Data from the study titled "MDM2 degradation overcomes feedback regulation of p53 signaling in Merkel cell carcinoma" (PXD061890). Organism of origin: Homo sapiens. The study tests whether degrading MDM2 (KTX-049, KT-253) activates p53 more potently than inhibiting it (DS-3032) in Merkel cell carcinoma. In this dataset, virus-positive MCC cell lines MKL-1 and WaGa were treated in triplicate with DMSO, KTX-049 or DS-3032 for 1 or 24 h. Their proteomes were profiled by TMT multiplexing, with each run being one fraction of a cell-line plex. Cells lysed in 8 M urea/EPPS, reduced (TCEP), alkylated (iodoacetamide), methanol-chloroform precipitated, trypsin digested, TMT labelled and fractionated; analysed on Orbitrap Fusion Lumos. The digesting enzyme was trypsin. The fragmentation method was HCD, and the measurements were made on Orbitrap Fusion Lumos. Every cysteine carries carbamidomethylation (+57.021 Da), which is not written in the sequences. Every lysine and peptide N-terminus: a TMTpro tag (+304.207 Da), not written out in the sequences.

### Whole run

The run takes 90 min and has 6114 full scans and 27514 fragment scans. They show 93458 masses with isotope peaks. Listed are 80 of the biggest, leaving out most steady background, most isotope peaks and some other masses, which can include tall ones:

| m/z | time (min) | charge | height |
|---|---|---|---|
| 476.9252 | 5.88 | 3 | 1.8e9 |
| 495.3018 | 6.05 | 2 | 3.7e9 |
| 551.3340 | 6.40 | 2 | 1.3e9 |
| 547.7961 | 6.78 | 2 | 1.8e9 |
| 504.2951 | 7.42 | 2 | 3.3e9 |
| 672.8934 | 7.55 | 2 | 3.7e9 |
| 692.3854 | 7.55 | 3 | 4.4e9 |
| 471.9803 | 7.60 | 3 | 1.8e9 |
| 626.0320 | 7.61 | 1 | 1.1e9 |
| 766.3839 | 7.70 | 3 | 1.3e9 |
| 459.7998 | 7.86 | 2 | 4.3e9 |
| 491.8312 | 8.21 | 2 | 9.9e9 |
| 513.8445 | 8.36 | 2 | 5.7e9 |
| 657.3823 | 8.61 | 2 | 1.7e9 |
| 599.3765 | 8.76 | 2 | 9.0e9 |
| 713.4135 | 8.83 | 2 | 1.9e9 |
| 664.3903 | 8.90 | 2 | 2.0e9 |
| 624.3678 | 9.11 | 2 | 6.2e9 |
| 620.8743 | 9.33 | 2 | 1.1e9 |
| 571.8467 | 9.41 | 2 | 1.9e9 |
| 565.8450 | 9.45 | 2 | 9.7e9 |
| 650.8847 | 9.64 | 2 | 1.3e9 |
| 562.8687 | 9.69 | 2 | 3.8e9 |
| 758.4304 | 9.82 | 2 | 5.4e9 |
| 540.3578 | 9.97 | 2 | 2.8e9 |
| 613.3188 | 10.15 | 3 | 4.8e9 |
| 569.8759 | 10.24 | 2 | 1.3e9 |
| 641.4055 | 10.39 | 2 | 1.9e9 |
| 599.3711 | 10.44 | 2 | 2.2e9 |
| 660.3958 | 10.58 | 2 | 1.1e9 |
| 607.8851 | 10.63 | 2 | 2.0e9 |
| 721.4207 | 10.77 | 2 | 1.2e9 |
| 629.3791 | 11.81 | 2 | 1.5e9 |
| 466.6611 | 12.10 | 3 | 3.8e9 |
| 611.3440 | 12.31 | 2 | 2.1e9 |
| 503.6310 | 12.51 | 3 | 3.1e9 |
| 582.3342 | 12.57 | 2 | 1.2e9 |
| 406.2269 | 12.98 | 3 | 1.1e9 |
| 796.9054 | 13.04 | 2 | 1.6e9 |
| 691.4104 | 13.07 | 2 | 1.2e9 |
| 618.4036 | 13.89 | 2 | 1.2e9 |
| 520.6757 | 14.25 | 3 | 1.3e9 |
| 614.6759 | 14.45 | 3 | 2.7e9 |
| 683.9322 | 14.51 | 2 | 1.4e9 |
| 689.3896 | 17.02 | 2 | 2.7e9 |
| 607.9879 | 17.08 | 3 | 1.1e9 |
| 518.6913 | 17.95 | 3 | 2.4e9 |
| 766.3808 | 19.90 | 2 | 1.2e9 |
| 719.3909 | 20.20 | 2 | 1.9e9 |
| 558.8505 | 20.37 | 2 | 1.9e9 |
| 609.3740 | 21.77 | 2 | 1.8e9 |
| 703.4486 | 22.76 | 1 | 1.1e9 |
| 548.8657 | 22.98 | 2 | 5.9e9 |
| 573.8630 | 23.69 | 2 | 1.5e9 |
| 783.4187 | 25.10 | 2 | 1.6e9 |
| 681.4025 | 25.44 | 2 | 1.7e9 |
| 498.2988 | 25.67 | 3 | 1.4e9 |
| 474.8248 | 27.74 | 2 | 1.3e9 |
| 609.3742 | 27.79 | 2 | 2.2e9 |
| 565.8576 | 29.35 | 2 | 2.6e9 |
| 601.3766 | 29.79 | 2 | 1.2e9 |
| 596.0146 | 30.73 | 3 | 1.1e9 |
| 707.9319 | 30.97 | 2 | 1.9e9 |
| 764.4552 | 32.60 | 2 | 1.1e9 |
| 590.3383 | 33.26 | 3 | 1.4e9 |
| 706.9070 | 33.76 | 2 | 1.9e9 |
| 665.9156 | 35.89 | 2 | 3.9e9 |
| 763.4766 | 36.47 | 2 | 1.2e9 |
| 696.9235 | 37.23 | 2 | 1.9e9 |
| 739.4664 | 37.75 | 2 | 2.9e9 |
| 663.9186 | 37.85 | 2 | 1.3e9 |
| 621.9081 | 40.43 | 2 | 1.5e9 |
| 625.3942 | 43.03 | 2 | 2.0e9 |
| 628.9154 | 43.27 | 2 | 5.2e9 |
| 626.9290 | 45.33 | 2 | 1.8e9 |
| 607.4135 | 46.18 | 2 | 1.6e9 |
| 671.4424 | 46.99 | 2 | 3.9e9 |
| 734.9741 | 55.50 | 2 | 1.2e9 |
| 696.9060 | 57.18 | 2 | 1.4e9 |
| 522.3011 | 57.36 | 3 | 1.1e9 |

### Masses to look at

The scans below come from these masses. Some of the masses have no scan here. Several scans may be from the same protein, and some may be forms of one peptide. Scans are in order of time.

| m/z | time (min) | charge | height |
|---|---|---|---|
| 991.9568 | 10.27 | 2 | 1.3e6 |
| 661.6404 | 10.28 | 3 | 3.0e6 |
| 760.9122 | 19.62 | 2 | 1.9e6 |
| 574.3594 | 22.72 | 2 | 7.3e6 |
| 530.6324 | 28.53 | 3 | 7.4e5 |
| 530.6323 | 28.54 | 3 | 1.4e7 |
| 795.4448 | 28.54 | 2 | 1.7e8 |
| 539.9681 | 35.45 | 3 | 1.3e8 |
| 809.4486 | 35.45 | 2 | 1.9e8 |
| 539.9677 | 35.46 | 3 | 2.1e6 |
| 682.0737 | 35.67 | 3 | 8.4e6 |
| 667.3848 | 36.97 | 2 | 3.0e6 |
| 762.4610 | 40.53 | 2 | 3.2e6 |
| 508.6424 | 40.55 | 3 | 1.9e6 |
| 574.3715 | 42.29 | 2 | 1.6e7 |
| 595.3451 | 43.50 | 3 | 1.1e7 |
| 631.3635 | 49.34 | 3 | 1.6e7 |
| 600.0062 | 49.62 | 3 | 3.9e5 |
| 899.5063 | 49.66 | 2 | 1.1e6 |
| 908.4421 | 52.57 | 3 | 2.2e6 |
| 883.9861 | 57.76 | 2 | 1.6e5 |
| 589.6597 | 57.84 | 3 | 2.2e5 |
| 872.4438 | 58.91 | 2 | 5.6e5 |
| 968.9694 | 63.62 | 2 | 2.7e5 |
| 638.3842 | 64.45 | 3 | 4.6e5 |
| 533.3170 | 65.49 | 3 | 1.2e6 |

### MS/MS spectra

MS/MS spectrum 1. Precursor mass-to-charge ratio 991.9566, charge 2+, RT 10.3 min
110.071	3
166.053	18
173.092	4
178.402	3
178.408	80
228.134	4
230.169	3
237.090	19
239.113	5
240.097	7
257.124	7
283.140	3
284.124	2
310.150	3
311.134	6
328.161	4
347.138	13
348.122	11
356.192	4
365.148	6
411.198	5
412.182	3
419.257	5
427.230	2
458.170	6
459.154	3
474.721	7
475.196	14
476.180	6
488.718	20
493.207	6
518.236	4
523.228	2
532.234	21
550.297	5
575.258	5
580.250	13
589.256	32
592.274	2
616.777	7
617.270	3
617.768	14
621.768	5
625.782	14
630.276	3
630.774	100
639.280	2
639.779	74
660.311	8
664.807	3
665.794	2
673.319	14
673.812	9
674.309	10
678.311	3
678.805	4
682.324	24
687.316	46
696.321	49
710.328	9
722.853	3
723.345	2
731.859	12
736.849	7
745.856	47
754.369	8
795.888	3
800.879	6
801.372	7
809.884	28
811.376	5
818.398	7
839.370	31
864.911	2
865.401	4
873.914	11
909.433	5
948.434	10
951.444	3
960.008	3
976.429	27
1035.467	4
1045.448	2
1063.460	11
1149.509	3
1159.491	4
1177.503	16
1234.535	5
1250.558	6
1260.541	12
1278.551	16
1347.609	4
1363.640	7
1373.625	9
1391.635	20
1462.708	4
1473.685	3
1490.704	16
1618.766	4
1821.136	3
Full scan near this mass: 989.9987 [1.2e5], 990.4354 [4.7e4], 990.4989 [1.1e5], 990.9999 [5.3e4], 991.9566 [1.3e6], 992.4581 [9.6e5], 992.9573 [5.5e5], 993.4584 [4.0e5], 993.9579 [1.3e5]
Annotated peaks: 166.053 y1, 237.090 y2, 365.148 y3, 493.207 y4, 592.274 y5, 419.257 b1, 550.297 b2, 710.328 b3, 839.370 b4, 976.429 b5, 1063.460 b6, 1177.503 b7, 589.256 b7++, 1278.551 b8, 639.779 b8++, 1391.635 b9, 696.321 b9++, 1490.704 b10, 745.856 b10++, 1618.766 b11, 809.884 b11++, 873.914 b12++, 909.433 b13++, 173.092 y2-CH4SO, 347.138 y3-H2O, 348.122 y3-NH3, 475.196 y4-H2O, 476.180 y4-NH3, 1045.448 b6-H2O, 1159.491 b7-H2O, 580.250 b7-H2O++, 1260.541 b8-H2O, 630.774 b8-H2O++, 1373.625 b9-H2O, 687.316 b9-H2O++, 1473.685 b10-NH3, 736.849 b10-H2O++, 800.879 b11-H2O++, 801.372 b11-NH3++, 864.911 b12-H2O++, 865.401 b12-NH3++, 811.376 a4, 948.434 a5, 1035.467 a6, 1149.509 a7, 1250.558 a8, 1363.640 a9, 1462.708 a10, 228.134 internal VQ, 257.124 internal QQ, 328.161 internal QQA, 356.192 internal VQQ, 427.230 internal VQQA, 110.071 H immonium
Potential peptides:
1. NMCEHSNTLVQQAM[Oxidation] [secure]
From: Serine/threonine-protein kinase mTOR (MTOR, P42345)

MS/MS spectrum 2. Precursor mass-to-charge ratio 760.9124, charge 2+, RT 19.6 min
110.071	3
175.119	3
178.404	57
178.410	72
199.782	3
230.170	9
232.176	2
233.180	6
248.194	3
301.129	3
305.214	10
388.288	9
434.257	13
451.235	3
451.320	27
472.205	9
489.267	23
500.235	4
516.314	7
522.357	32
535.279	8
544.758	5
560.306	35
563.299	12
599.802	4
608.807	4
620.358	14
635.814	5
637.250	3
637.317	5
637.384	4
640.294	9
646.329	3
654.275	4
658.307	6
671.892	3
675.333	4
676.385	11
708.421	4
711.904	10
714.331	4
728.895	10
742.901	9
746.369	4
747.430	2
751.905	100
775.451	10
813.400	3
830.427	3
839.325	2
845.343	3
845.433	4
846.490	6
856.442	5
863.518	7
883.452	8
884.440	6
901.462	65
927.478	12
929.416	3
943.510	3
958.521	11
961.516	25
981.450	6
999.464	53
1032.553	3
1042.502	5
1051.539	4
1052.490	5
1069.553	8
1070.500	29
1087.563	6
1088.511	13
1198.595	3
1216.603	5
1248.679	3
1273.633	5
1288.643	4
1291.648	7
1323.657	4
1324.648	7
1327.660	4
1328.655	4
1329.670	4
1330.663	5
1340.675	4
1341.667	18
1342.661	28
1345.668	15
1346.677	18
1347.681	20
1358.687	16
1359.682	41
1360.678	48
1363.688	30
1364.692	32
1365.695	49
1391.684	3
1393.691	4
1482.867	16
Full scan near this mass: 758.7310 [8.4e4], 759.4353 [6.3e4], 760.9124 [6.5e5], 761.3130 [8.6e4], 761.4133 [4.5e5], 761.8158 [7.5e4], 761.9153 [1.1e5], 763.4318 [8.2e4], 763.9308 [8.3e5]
Annotated peaks: no ion series assigned
Potential peptides: unknown

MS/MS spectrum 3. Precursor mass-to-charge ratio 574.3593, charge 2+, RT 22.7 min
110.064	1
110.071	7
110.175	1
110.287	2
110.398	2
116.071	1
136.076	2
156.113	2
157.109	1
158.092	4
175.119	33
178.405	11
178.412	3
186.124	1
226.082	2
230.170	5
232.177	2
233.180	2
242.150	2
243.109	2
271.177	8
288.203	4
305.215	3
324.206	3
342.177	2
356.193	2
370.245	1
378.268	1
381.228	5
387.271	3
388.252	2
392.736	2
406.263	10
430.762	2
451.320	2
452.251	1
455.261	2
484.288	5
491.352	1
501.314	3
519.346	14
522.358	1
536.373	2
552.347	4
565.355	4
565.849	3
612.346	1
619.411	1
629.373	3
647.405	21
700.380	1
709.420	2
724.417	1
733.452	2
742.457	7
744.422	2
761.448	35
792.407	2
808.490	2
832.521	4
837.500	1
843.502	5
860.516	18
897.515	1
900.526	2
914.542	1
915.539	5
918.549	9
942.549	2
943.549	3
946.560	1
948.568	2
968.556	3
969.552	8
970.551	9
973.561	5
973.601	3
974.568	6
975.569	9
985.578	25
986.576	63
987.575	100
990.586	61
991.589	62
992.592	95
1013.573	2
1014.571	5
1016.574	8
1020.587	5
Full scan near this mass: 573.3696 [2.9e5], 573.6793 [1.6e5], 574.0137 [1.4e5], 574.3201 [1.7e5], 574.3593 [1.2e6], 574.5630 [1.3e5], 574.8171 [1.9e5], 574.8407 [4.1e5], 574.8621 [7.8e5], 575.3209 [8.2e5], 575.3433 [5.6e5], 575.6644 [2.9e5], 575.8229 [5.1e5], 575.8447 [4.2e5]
Annotated peaks: 175.119 y1, 288.203 y2, 387.271 y3, 501.314 y4, 629.373 y5, 742.457 y6, 406.263 b1, 519.346 b2, 647.405 b3, 761.448 b4, 860.516 b5, 973.601 b6, 157.109 y1-H2O, 158.092 y1-NH3, 271.177 y2-NH3, 370.245 y3-NH3, 484.288 y4-NH3, 612.346 y5-NH3, 744.422 b4-NH3, 378.268 a1, 491.352 a2, 619.411 a3, 733.452 a4, 832.521 a5, 565.355 p-H2O++, 565.849 p-NH3++, 342.177 internal QNV, 356.193 internal LQN, 455.261 internal LQNV, 305.215 intact tag
Potential peptides:
1. TLQNVLR [secure]
From: Importin subunit beta-1 (KPNB1, Q14974)

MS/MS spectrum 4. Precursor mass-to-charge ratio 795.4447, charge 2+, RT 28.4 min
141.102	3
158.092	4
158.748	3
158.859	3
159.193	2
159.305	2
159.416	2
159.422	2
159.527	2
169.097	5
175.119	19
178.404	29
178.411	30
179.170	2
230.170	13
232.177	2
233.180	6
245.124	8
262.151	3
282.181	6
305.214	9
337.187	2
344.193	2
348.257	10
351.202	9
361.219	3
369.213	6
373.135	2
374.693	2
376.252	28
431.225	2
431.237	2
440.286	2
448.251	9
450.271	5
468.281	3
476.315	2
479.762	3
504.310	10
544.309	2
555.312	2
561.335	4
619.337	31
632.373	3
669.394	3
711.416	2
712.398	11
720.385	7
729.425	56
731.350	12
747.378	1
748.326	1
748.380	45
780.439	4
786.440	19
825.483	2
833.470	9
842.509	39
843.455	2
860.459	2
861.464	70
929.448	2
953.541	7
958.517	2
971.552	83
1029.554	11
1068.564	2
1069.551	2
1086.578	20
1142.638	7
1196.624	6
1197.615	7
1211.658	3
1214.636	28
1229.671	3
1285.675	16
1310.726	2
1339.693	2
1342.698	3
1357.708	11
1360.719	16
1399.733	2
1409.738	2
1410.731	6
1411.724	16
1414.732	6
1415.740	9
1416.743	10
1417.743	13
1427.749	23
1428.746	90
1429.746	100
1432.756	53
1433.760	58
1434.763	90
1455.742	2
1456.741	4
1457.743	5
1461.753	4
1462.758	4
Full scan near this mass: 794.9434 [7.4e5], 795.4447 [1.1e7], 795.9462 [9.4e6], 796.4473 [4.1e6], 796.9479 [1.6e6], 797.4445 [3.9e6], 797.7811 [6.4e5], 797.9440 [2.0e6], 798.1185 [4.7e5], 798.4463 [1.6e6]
Annotated peaks: 175.119 y1, 262.151 y2, 361.219 y3, 448.251 y4, 561.335 y5, 632.373 y6, 729.425 y7, 842.509 y8, 971.552 y9, 1086.578 y10, 1214.636 y11, 376.252 b1, 504.310 b2, 619.337 b3, 748.380 b4, 861.464 b5, 958.517 b6, 1029.554 b7, 1142.638 b8, 1229.671 b9, 158.092 y1-NH3, 245.124 y2-NH3, 344.193 y3-NH3, 431.225 y4-NH3, 544.309 y5-NH3, 711.416 y7-H2O, 712.398 y7-NH3, 825.483 y8-NH3, 953.541 y9-H2O, 1068.564 y10-H2O, 1069.551 y10-NH3, 1196.624 y11-H2O, 1197.615 y11-NH3, 731.350 b4-NH3, 843.455 b5-H2O, 1211.658 b9-H2O, 1310.726 b10-H2O, 348.257 a1, 476.315 a2, 720.385 a4, 833.470 a5, 786.440 p-H2O++, 141.102 internal PA-CO, 169.097 internal PA, 282.181 internal IPA, 369.213 internal PALS, 373.135 internal QDE, 468.281 internal PALSV, 555.312 internal PALSVS, 305.214 intact tag
Potential peptides:
1. AQDEIPALSVSR [secure]
From: 26S proteasome regulatory subunit 6B (PSMC4, P43686)

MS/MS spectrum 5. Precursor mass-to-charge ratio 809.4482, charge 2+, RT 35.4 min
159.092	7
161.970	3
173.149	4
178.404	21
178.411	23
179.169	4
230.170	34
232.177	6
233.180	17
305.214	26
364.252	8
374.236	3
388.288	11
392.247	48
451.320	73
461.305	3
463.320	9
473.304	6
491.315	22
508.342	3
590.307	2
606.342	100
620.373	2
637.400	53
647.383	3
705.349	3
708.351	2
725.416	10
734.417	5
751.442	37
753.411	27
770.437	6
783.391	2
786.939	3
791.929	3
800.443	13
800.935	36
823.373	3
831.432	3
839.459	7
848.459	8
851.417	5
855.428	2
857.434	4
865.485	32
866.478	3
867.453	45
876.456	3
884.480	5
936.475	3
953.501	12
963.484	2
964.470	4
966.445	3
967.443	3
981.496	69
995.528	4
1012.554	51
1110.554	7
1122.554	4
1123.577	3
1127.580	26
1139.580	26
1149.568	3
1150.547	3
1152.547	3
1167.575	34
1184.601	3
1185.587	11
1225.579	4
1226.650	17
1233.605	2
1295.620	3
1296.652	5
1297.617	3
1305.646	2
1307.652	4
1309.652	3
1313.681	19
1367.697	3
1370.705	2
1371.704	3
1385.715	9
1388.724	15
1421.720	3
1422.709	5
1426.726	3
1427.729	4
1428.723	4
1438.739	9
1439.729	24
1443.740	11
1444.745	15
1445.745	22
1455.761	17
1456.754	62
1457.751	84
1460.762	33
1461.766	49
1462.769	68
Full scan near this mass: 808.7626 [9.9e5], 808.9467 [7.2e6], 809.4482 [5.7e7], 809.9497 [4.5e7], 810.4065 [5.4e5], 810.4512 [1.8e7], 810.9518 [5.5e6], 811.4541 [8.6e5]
Annotated peaks: 451.320 y1, 637.400 y2, 751.442 y3, 865.485 y4, 1012.554 y5, 1127.580 y6, 1226.650 y7, 392.247 b1, 491.315 b2, 606.342 b3, 753.411 b4, 867.453 b5, 981.496 b6, 1167.575 b7, 620.373 y2-NH3, 734.417 y3-NH3, 848.459 y4-NH3, 995.528 y5-NH3, 1110.554 y6-NH3, 473.304 b2-H2O, 963.484 b6-H2O, 964.470 b6-NH3, 1149.568 b7-H2O, 1150.547 b7-NH3, 364.252 a1, 463.320 a2, 725.416 a4, 839.459 a5, 953.501 a6, 1139.580 a7, 800.443 p-H2O++, 800.935 p-NH3++, 159.092 W immonium, 305.214 intact tag
Potential peptides:
1. SVDFNNWK [secure]
From: Prostaglandin E synthase 3 (PTGES3, Q15185)

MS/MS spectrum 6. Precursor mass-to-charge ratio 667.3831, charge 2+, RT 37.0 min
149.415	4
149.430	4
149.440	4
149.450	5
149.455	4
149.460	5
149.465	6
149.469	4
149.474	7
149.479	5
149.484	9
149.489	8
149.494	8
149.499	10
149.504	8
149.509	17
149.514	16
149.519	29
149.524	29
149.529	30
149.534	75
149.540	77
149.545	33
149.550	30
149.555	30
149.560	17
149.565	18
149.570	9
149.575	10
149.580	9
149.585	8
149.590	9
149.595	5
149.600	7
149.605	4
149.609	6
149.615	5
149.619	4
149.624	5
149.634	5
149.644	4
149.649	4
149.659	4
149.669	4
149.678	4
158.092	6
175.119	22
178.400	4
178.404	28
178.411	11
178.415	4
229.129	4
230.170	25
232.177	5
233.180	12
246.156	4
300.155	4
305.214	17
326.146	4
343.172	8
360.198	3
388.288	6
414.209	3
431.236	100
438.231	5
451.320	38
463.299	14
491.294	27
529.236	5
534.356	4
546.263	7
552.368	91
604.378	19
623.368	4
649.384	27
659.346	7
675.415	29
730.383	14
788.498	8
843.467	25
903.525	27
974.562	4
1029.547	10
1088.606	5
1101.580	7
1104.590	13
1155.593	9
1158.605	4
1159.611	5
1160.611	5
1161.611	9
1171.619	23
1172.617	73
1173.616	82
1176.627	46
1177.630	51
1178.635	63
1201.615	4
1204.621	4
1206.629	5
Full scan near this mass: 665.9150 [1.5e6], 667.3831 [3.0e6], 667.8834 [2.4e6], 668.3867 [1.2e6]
Annotated peaks: 175.119 y1, 246.156 y2, 360.198 y3, 431.236 y4, 546.263 y5, 659.346 y6, 730.383 y7, 843.467 y8, 491.294 b1, 604.378 b2, 675.415 b3, 788.498 b4, 903.525 b5, 974.562 b6, 1088.606 b7, 158.092 y1-NH3, 229.129 y2-NH3, 343.172 y3-NH3, 414.209 y4-NH3, 529.236 y5-NH3, 463.299 a1, 300.155 internal AID, 305.214 intact tag
Potential peptides:
1. WLAIDANAR [secure]
From: Importin subunit beta-1 (KPNB1, Q14974)

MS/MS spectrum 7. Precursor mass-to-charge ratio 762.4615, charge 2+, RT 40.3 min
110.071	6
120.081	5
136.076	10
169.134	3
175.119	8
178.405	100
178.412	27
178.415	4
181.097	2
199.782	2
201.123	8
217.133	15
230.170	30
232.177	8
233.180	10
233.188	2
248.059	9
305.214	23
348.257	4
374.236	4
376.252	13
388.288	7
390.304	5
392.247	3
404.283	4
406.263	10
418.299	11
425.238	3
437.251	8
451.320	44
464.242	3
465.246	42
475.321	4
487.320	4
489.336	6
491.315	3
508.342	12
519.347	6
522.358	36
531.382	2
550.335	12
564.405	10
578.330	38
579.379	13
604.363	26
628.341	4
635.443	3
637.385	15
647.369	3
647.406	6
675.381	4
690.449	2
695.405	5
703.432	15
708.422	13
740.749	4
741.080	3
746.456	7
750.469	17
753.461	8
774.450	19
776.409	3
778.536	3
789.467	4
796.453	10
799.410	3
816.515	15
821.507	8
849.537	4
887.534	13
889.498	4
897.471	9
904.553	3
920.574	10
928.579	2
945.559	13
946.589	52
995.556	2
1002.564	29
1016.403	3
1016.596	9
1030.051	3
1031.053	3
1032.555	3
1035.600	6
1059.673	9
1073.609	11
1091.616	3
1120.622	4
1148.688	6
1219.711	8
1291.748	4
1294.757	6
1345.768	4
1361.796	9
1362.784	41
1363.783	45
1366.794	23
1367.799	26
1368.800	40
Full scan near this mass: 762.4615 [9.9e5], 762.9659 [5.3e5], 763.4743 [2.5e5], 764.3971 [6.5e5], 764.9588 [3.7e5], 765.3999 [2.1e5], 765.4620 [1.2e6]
Annotated peaks: 451.320 y1, 522.358 y2, 637.385 y3, 750.469 y4, 849.537 y5, 946.589 y6, 1059.673 y7, 465.246 b1, 578.330 b2, 675.381 b3, 774.450 b4, 887.534 b5, 1002.564 b6, 1073.609 b7, 928.579 y6-H2O, 437.251 a1, 550.335 a2, 746.456 a4, 753.461 p-H2O++, 425.238 internal PVID, 305.214 intact tag
Potential peptides:
1. CLPVIDAK [secure]
From: Coatomer subunit delta (ARCN1, P48444)

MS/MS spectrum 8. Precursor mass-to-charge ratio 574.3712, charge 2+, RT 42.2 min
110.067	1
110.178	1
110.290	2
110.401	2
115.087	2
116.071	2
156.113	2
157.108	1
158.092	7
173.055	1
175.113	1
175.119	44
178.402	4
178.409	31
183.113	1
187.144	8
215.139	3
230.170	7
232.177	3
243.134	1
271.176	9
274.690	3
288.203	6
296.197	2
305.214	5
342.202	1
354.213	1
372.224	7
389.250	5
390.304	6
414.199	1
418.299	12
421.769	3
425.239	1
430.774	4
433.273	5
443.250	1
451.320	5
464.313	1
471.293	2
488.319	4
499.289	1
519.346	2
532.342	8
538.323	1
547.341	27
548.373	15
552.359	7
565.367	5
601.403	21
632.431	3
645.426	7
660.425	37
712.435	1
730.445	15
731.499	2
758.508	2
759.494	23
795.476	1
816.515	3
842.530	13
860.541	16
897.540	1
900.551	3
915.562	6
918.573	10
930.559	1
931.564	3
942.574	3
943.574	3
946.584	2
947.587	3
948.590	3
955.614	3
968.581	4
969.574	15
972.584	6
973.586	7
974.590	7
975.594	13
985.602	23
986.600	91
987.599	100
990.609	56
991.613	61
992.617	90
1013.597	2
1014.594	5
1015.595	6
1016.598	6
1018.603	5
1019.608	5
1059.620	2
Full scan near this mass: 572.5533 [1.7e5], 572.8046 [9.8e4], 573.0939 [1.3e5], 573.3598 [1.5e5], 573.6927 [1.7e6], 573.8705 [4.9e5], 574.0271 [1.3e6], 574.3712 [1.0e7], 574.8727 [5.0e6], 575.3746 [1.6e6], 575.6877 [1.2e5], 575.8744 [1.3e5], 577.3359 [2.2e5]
Annotated peaks: 175.119 y1, 288.203 y2, 389.250 y3, 488.319 y4, 601.403 y5, 730.445 y6, 418.299 b1, 547.341 b2, 660.425 b3, 759.494 b4, 860.541 b5, 157.108 y1-H2O, 158.092 y1-NH3, 271.176 y2-NH3, 372.224 y3-NH3, 471.293 y4-NH3, 712.435 y6-H2O, 842.530 b5-H2O, 955.614 b6-H2O, 390.304 a1, 519.346 a2, 632.431 a3, 731.499 a4, 565.367 p-H2O++, 342.202 internal EIV, 443.250 internal EIVT, 305.214 intact tag
Potential peptides:
1. IEIVTLR [secure]
From: Rab GTPase-binding effector protein 2 (RABEP2, Q9H5N1)

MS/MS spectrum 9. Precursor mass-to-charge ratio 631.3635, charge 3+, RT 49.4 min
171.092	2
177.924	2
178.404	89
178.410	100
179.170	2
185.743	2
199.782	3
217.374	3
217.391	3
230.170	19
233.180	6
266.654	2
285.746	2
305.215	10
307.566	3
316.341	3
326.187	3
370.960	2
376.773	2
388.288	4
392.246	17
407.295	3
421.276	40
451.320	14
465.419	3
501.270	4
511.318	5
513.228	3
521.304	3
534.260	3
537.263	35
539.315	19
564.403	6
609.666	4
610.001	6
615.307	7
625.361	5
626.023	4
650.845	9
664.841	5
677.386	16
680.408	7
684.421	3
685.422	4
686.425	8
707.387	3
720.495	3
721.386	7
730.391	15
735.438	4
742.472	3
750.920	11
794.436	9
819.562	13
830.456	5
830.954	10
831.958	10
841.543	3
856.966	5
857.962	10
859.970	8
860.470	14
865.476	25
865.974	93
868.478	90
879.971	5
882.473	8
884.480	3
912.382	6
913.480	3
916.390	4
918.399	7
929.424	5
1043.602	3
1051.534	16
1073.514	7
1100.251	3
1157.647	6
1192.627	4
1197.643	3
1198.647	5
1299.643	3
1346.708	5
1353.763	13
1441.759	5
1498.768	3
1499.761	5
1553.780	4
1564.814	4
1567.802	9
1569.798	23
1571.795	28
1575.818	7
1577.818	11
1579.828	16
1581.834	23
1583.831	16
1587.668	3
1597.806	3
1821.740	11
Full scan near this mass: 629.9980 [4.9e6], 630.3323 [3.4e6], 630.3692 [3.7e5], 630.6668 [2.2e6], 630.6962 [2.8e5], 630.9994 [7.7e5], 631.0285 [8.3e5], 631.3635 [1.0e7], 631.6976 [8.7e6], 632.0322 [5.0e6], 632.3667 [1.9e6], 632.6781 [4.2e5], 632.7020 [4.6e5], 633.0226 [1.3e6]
Annotated peaks: 451.320 y1, 564.403 y2, 720.495 y4, 819.562 y5, 1043.602 y7, 1157.647 y8, 1353.763 y10, 677.386 y10++, 750.920 y11++, 392.246 b1, 539.315 b2, 735.438 b4, 1073.514 b7, 1441.759 b11, 521.304 b2-H2O, 511.318 a2, 625.361 p-H2O+++, 305.215 intact tag
Potential peptides:
1. SFPVNSDVGVLK with a sodium ion in place of a proton (+21.982 Da) (unlocalised) [uncertain]
From: Coatomer subunit delta (ARCN1, P48444), if the peptide is right

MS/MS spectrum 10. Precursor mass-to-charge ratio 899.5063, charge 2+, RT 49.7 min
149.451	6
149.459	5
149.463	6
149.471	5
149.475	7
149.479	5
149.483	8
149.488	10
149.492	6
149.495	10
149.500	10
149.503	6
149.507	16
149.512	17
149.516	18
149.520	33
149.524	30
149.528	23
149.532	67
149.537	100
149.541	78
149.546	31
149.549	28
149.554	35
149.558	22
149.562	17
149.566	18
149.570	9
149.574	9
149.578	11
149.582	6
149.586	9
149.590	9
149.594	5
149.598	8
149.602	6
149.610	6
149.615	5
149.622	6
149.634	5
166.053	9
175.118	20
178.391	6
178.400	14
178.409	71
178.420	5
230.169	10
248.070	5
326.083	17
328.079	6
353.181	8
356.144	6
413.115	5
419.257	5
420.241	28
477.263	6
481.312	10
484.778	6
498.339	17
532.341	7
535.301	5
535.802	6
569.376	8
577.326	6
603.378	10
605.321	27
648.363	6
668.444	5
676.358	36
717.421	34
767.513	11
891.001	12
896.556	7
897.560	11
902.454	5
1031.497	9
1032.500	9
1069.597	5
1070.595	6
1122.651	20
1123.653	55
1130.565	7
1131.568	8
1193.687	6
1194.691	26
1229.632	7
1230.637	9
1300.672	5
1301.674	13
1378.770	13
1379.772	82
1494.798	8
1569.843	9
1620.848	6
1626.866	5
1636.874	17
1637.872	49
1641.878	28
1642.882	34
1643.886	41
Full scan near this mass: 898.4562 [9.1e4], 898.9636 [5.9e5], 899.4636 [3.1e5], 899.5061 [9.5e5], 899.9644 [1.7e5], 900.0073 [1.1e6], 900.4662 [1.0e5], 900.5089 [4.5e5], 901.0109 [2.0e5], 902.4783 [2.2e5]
Annotated peaks: 175.118 y1, 498.339 y4, 569.376 y5, 668.444 y6, 767.513 y7, 896.556 y8, 1122.651 y10, 1193.687 y11, 1378.770 y13, 420.241 b1, 477.263 b2, 605.321 b3, 676.358 b4, 902.454 b6, 1031.497 b7, 1130.565 b8, 1229.632 b9, 1300.672 b10, 481.312 y4-NH3, 577.326 a3, 648.363 a4, 1032.500 b7 13C, 1131.568 b8 13C, 1230.637 b9 13C
Potential peptides:
1. DGQAPEEVVAPLLR [secure]
From: Tubulin polyglutamylase complex subunit 1 (TPGS1, Q6ZTW0)

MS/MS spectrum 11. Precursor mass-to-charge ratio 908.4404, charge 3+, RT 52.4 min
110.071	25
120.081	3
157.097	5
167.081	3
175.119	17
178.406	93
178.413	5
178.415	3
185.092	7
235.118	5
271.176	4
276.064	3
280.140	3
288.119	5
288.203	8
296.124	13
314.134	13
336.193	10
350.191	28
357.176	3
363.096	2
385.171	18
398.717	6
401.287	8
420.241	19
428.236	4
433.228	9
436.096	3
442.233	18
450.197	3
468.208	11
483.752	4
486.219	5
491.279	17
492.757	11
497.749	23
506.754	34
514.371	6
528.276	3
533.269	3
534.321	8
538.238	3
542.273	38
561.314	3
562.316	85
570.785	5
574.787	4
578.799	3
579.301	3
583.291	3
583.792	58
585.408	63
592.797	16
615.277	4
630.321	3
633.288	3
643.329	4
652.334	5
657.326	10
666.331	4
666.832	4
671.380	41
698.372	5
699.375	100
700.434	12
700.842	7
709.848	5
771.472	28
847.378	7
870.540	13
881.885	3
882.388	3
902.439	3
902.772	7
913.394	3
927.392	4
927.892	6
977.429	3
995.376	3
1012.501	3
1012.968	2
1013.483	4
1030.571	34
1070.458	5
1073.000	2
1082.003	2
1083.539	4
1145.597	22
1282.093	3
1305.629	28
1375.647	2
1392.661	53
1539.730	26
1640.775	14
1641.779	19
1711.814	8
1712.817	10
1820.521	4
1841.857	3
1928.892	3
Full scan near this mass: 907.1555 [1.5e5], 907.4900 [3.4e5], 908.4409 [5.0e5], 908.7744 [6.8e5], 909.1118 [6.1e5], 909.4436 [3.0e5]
Annotated peaks: 175.119 y1, 288.203 y2, 401.287 y3, 514.371 y4, 585.408 y5, 700.434 y6, 771.472 y7, 870.540 y8, 1030.571 y9, 1145.597 y10, 1305.629 y11, 1392.661 y12, 1539.730 y13, 1640.775 y14, 1711.814 y15, 1012.968 y18++, 420.241 b1, 491.279 b2, 562.316 b3, 699.375 b4, 350.191 b4++, 398.717 b5++, 442.233 b6++, 1012.501 b7, 506.754 b7++, 1083.539 b8, 542.273 b8++, 592.797 b9++, 666.331 b10++, 709.848 b11++, 847.378 b13++, 927.392 b14++, 271.176 y2-NH3, 1073.000 y19-NH3++, 433.228 b6-H2O++, 497.749 b7-H2O++, 533.269 b8-H2O++, 583.792 b9-H2O++, 657.326 b10-H2O++, 700.842 b11-H2O++, 534.321 a3, 671.380 a4, 902.439 p-H2O+++, 902.772 p-NH3+++, 157.097 internal PS-CO, 167.081 internal PS-H2O, 185.092 internal PS, 235.118 internal HP, 276.064 internal CD, 280.140 internal AAH, 288.119 internal SEA, 296.124 internal PSE-H2O, 314.134 internal PSE, 357.176 internal VADA, 363.096 internal SCD, 385.171 internal PSEA, 436.096 internal CDC, 486.219 internal PSEAT, 633.288 internal PSEATF, 110.071 H immonium, 120.081 F immonium, 666.832 b10++ 13C, 927.892 b14++ 13C, 1641.779 y14 13C, 1712.817 y15 13C
Potential peptides:
1. DAAHPSEATFSCDCVADALILR [secure]
From: Non-homologous end-joining factor 1 (NHEJ1, Q9H9Q4)

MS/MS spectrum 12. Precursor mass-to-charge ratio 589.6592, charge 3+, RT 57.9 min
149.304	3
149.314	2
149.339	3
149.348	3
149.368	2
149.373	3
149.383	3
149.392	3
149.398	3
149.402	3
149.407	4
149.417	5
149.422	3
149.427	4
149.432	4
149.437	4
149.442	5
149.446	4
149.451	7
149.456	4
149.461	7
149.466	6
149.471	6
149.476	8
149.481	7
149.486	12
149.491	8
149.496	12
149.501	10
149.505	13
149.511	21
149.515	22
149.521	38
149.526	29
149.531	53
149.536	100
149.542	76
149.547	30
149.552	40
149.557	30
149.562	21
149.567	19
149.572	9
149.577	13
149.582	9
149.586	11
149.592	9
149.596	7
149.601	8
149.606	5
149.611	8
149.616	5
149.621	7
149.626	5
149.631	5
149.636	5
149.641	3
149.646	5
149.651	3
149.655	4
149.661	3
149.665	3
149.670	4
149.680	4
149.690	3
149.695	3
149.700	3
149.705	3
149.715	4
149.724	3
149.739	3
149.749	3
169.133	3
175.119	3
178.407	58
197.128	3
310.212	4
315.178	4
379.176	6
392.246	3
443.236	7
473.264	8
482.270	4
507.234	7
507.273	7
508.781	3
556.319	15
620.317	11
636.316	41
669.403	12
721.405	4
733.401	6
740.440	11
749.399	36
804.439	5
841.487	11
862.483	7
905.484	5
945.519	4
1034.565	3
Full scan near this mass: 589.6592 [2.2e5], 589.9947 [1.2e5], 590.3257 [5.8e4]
Annotated peaks: 175.119 y1, 379.176 y3, 507.234 y4, 620.317 y5, 733.401 y6, 804.439 y7, 905.484 y8, 392.246 b1, 507.273 b2, 636.316 b3, 749.399 b4, 862.483 b5, 1034.565 b7, 315.178 y3-CH4SO, 443.236 y4-CH4SO, 556.319 y5-CH4SO, 669.403 y6-CH4SO, 740.440 y7-CH4SO, 841.487 y8-CH4SO, 945.519 b6-H2O, 721.405 a4
Potential peptides:
1. SN[Deamidated]EILTAIIQGM[Oxidation]R [probable]
From: Importin subunit beta-1 (KPNB1, Q14974)

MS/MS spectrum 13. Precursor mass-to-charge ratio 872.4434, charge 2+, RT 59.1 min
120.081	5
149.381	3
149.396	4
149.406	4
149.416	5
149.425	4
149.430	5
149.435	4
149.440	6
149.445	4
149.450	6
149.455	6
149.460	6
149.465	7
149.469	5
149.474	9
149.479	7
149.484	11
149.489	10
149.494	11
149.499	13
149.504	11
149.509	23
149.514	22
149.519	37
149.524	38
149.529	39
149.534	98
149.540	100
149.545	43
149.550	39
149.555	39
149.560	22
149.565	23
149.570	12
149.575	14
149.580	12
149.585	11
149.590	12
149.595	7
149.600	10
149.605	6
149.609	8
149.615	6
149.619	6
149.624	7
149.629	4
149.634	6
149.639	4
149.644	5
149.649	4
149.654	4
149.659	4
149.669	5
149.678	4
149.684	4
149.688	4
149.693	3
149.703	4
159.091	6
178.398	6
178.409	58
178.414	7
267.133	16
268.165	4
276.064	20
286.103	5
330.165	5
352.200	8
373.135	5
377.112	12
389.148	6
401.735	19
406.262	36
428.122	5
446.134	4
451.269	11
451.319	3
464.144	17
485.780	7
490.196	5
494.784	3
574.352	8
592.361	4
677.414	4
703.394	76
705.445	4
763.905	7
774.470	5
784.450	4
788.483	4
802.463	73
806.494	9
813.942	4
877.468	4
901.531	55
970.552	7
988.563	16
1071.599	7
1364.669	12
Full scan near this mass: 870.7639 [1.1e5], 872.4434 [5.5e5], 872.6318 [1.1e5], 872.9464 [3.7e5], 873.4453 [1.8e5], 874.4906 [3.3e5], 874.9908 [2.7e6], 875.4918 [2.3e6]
Annotated peaks: 267.133 y2, 406.262 b1, 574.352 b3, 703.394 b4, 802.463 b5, 901.531 b6, 988.563 b7, 1364.669 b10, 784.450 b5-H2O, 970.552 b7-H2O, 1071.599 b8-H2O, 774.470 a5, 330.165 internal DIT, 377.112 internal TCD, 389.148 internal CDI, 464.144 internal STCD, 490.196 internal TCDI, 120.081 F immonium
Potential peptides:
1. TPAEVVSTCDITF [secure]
From: Cytokine-like nuclear factor N-PAC (GLYR1, Q49A26)

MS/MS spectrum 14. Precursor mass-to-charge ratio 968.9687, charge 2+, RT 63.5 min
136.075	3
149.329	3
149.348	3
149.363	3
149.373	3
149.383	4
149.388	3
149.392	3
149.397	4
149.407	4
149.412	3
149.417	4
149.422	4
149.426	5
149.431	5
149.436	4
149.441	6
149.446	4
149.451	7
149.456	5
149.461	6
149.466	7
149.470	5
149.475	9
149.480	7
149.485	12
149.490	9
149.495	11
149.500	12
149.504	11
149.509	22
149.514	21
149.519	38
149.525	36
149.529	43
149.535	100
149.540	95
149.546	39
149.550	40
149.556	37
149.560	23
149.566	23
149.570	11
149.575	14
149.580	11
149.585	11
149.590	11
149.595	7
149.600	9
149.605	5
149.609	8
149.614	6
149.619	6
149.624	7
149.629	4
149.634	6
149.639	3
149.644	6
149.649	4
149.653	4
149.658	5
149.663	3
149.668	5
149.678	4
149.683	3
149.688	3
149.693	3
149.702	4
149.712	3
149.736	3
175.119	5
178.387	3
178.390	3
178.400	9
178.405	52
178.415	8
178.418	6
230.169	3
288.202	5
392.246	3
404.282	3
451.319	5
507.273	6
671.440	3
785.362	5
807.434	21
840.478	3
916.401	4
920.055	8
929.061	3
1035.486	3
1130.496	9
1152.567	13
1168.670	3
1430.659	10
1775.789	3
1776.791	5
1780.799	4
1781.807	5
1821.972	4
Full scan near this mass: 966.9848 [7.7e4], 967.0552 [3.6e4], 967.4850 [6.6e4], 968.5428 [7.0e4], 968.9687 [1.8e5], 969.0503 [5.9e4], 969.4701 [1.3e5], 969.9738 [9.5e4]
Annotated peaks: 175.119 y1, 288.202 y2, 807.434 y6, 1152.567 y9, 1430.659 y11, 392.246 b1, 507.273 b2, 785.362 b4, 916.401 b5, 1130.496 b7, 136.075 Y immonium
Potential peptides:
1. SDYDMVDYLNELR [probable]
From: Importin subunit beta-1 (KPNB1, Q14974)

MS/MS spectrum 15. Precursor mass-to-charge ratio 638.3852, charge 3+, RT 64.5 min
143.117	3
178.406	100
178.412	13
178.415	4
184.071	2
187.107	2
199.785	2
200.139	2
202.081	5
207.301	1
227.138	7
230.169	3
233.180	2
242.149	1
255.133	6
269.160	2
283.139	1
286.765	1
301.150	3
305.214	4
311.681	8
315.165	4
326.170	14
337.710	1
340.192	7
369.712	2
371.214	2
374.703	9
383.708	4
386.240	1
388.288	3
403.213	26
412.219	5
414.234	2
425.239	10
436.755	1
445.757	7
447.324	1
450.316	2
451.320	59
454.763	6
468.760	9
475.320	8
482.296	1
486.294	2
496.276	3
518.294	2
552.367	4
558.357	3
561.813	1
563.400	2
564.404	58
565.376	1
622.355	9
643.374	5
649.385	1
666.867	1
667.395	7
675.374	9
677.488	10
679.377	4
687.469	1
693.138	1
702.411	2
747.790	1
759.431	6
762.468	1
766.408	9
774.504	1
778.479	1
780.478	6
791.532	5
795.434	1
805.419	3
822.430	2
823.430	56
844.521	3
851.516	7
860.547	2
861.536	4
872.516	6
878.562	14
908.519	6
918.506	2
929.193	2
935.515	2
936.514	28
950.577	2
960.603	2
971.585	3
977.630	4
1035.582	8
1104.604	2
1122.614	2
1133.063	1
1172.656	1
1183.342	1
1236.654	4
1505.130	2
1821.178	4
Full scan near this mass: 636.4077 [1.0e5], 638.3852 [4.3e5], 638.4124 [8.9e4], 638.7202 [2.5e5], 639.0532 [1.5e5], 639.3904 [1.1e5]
Annotated peaks: 451.320 y1, 564.404 y2, 677.488 y3, 791.532 y4, 878.562 y5, 977.630 y6, 475.320 b2, 622.355 b3, 679.377 b4, 766.408 b5, 823.430 b6, 936.514 b7, 1035.582 b8, 1122.614 b9, 1236.654 b10, 774.504 y4-NH3, 860.547 y5-H2O, 861.536 y5-NH3, 960.603 y6-NH3, 558.357 b3-CH4SO, 702.411 b5-CH4SO, 759.431 b6-CH4SO, 805.419 b6-H2O, 872.516 b7-CH4SO, 918.506 b7-H2O, 971.585 b8-CH4SO, 1104.604 b9-H2O, 1172.656 b10-CH4SO, 447.324 a2, 795.434 a6, 908.519 a7, 184.071 internal SN-H2O, 187.107 internal VS, 202.081 internal SN, 283.139 internal VSN-H2O, 301.150 internal VSN, 315.165 internal SNL, 414.234 internal IVSN, 305.214 intact tag
Potential peptides:
1. GLM[Oxidation]GSGIVSNLLK [secure]
From: Cytokine-like nuclear factor N-PAC (GLYR1, Q49A26)

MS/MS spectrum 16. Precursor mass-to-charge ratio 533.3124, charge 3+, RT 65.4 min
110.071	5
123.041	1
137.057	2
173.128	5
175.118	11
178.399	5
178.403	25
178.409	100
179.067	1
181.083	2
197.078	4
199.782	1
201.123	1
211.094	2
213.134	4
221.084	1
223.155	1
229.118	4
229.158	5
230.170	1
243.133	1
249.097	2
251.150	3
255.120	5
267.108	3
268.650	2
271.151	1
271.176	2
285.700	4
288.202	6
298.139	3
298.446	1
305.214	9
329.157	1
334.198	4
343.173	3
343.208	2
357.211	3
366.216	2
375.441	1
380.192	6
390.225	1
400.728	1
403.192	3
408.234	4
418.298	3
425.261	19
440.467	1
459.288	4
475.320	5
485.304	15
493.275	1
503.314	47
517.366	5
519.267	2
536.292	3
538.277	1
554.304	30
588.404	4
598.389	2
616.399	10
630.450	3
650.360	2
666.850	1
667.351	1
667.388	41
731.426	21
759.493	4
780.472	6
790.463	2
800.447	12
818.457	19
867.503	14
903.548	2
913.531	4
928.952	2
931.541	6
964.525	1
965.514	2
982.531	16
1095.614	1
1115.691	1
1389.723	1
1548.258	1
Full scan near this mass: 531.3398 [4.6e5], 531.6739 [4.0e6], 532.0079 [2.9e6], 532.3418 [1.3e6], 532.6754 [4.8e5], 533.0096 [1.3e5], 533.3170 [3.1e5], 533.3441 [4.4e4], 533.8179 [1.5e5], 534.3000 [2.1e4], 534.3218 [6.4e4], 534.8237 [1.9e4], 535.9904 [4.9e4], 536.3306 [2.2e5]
Annotated peaks: 175.118 y1, 288.202 y2, 425.261 y3, 213.134 y3++, 554.304 y4, 667.388 y5, 334.198 y5++, 780.472 y6, 867.503 y7, 982.531 y8, 1095.614 y9, 503.314 b2, 616.399 b3, 731.426 b4, 818.457 b5, 931.541 b6, 271.176 y2-NH3, 408.234 y3-NH3, 536.292 y4-H2O, 268.650 y4-H2O++, 650.360 y5-NH3, 964.525 y8-H2O, 485.304 b2-H2O, 598.389 b3-H2O, 800.447 b5-H2O, 913.531 b6-H2O, 475.320 a2, 588.404 a3, 790.463 a5, 903.548 a6, 173.128 internal SI-CO, 201.123 internal SI, 223.155 internal HL-CO, 229.118 internal ID, 243.133 internal IE, 249.097 internal EH-H2O, 251.150 internal HL, 267.108 internal EH, 380.192 internal IEH, 493.275 internal IIEH, 110.071 H immonium, 305.214 intact tag
Potential peptides:
1. PTIDSIIEHLR [secure]
From: Heat shock 70 kDa protein 12A (HSPA12A, O43301)

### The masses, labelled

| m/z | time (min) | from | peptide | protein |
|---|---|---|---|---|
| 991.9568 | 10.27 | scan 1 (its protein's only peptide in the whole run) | NMCEHSNTLVQQAM[Oxidation] | MTOR (rests on one peptide) |
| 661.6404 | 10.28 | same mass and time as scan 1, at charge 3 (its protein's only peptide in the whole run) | NMCEHSNTLVQQAM[Oxidation] | MTOR (rests on one peptide) |
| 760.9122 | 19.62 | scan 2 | unlabelled | - |
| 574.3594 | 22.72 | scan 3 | TLQNVLR | KPNB1 |
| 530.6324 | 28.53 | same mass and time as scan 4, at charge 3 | AQDEIPALSVSR | PSMC4 |
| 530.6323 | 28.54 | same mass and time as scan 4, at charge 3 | AQDEIPALSVSR | PSMC4 |
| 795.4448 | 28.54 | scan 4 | AQDEIPALSVSR | PSMC4 |
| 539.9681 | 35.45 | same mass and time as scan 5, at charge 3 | SVDFNNWK | PTGES3 |
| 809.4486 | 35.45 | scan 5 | SVDFNNWK | PTGES3 |
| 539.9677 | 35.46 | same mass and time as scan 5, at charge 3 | SVDFNNWK | PTGES3 |
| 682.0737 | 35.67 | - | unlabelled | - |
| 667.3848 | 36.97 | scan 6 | WLAIDANAR | KPNB1 |
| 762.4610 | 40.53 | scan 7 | CLPVIDAK | ARCN1 |
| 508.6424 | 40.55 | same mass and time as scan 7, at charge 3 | CLPVIDAK | ARCN1 |
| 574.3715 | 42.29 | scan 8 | IEIVTLR | RABEP2 |
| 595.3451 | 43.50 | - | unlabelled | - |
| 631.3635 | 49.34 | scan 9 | SFPVNSDVGVLK with a sodium ion in place of a proton (+21.982 Da); the site is not settled (only a guess) | ARCN1, if the peptide is right |
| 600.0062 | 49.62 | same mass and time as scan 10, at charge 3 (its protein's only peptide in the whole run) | DGQAPEEVVAPLLR | TPGS1 (rests on one peptide) |
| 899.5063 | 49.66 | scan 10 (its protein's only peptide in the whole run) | DGQAPEEVVAPLLR | TPGS1 (rests on one peptide) |
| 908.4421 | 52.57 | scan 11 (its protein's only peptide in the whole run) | DAAHPSEATFSCDCVADALILR | NHEJ1 (rests on one peptide) |
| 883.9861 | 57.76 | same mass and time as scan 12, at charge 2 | SN[Deamidated]EILTAIIQGM[Oxidation]R | KPNB1 |
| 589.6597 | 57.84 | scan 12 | SN[Deamidated]EILTAIIQGM[Oxidation]R | KPNB1 |
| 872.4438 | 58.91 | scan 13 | TPAEVVSTCDITF | GLYR1 |
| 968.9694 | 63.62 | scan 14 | SDYDMVDYLNELR | KPNB1 |
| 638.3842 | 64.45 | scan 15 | GLM[Oxidation]GSGIVSNLLK | GLYR1 |
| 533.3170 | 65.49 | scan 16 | PTIDSIIEHLR | HSPA12A |

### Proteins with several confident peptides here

- Scans 3, 6, 12 and 14: 4 peptides of Importin subunit beta-1 (KPNB1, Q14974). These scans cover residues 80-88, 170-182, 587-593 and 750-762 of its 876 residues.
- Scans 13 and 15: 2 peptides of Cytokine-like nuclear factor N-PAC (GLYR1, Q49A26). These scans cover residues 276-288 and 316-328 of its 553 residues.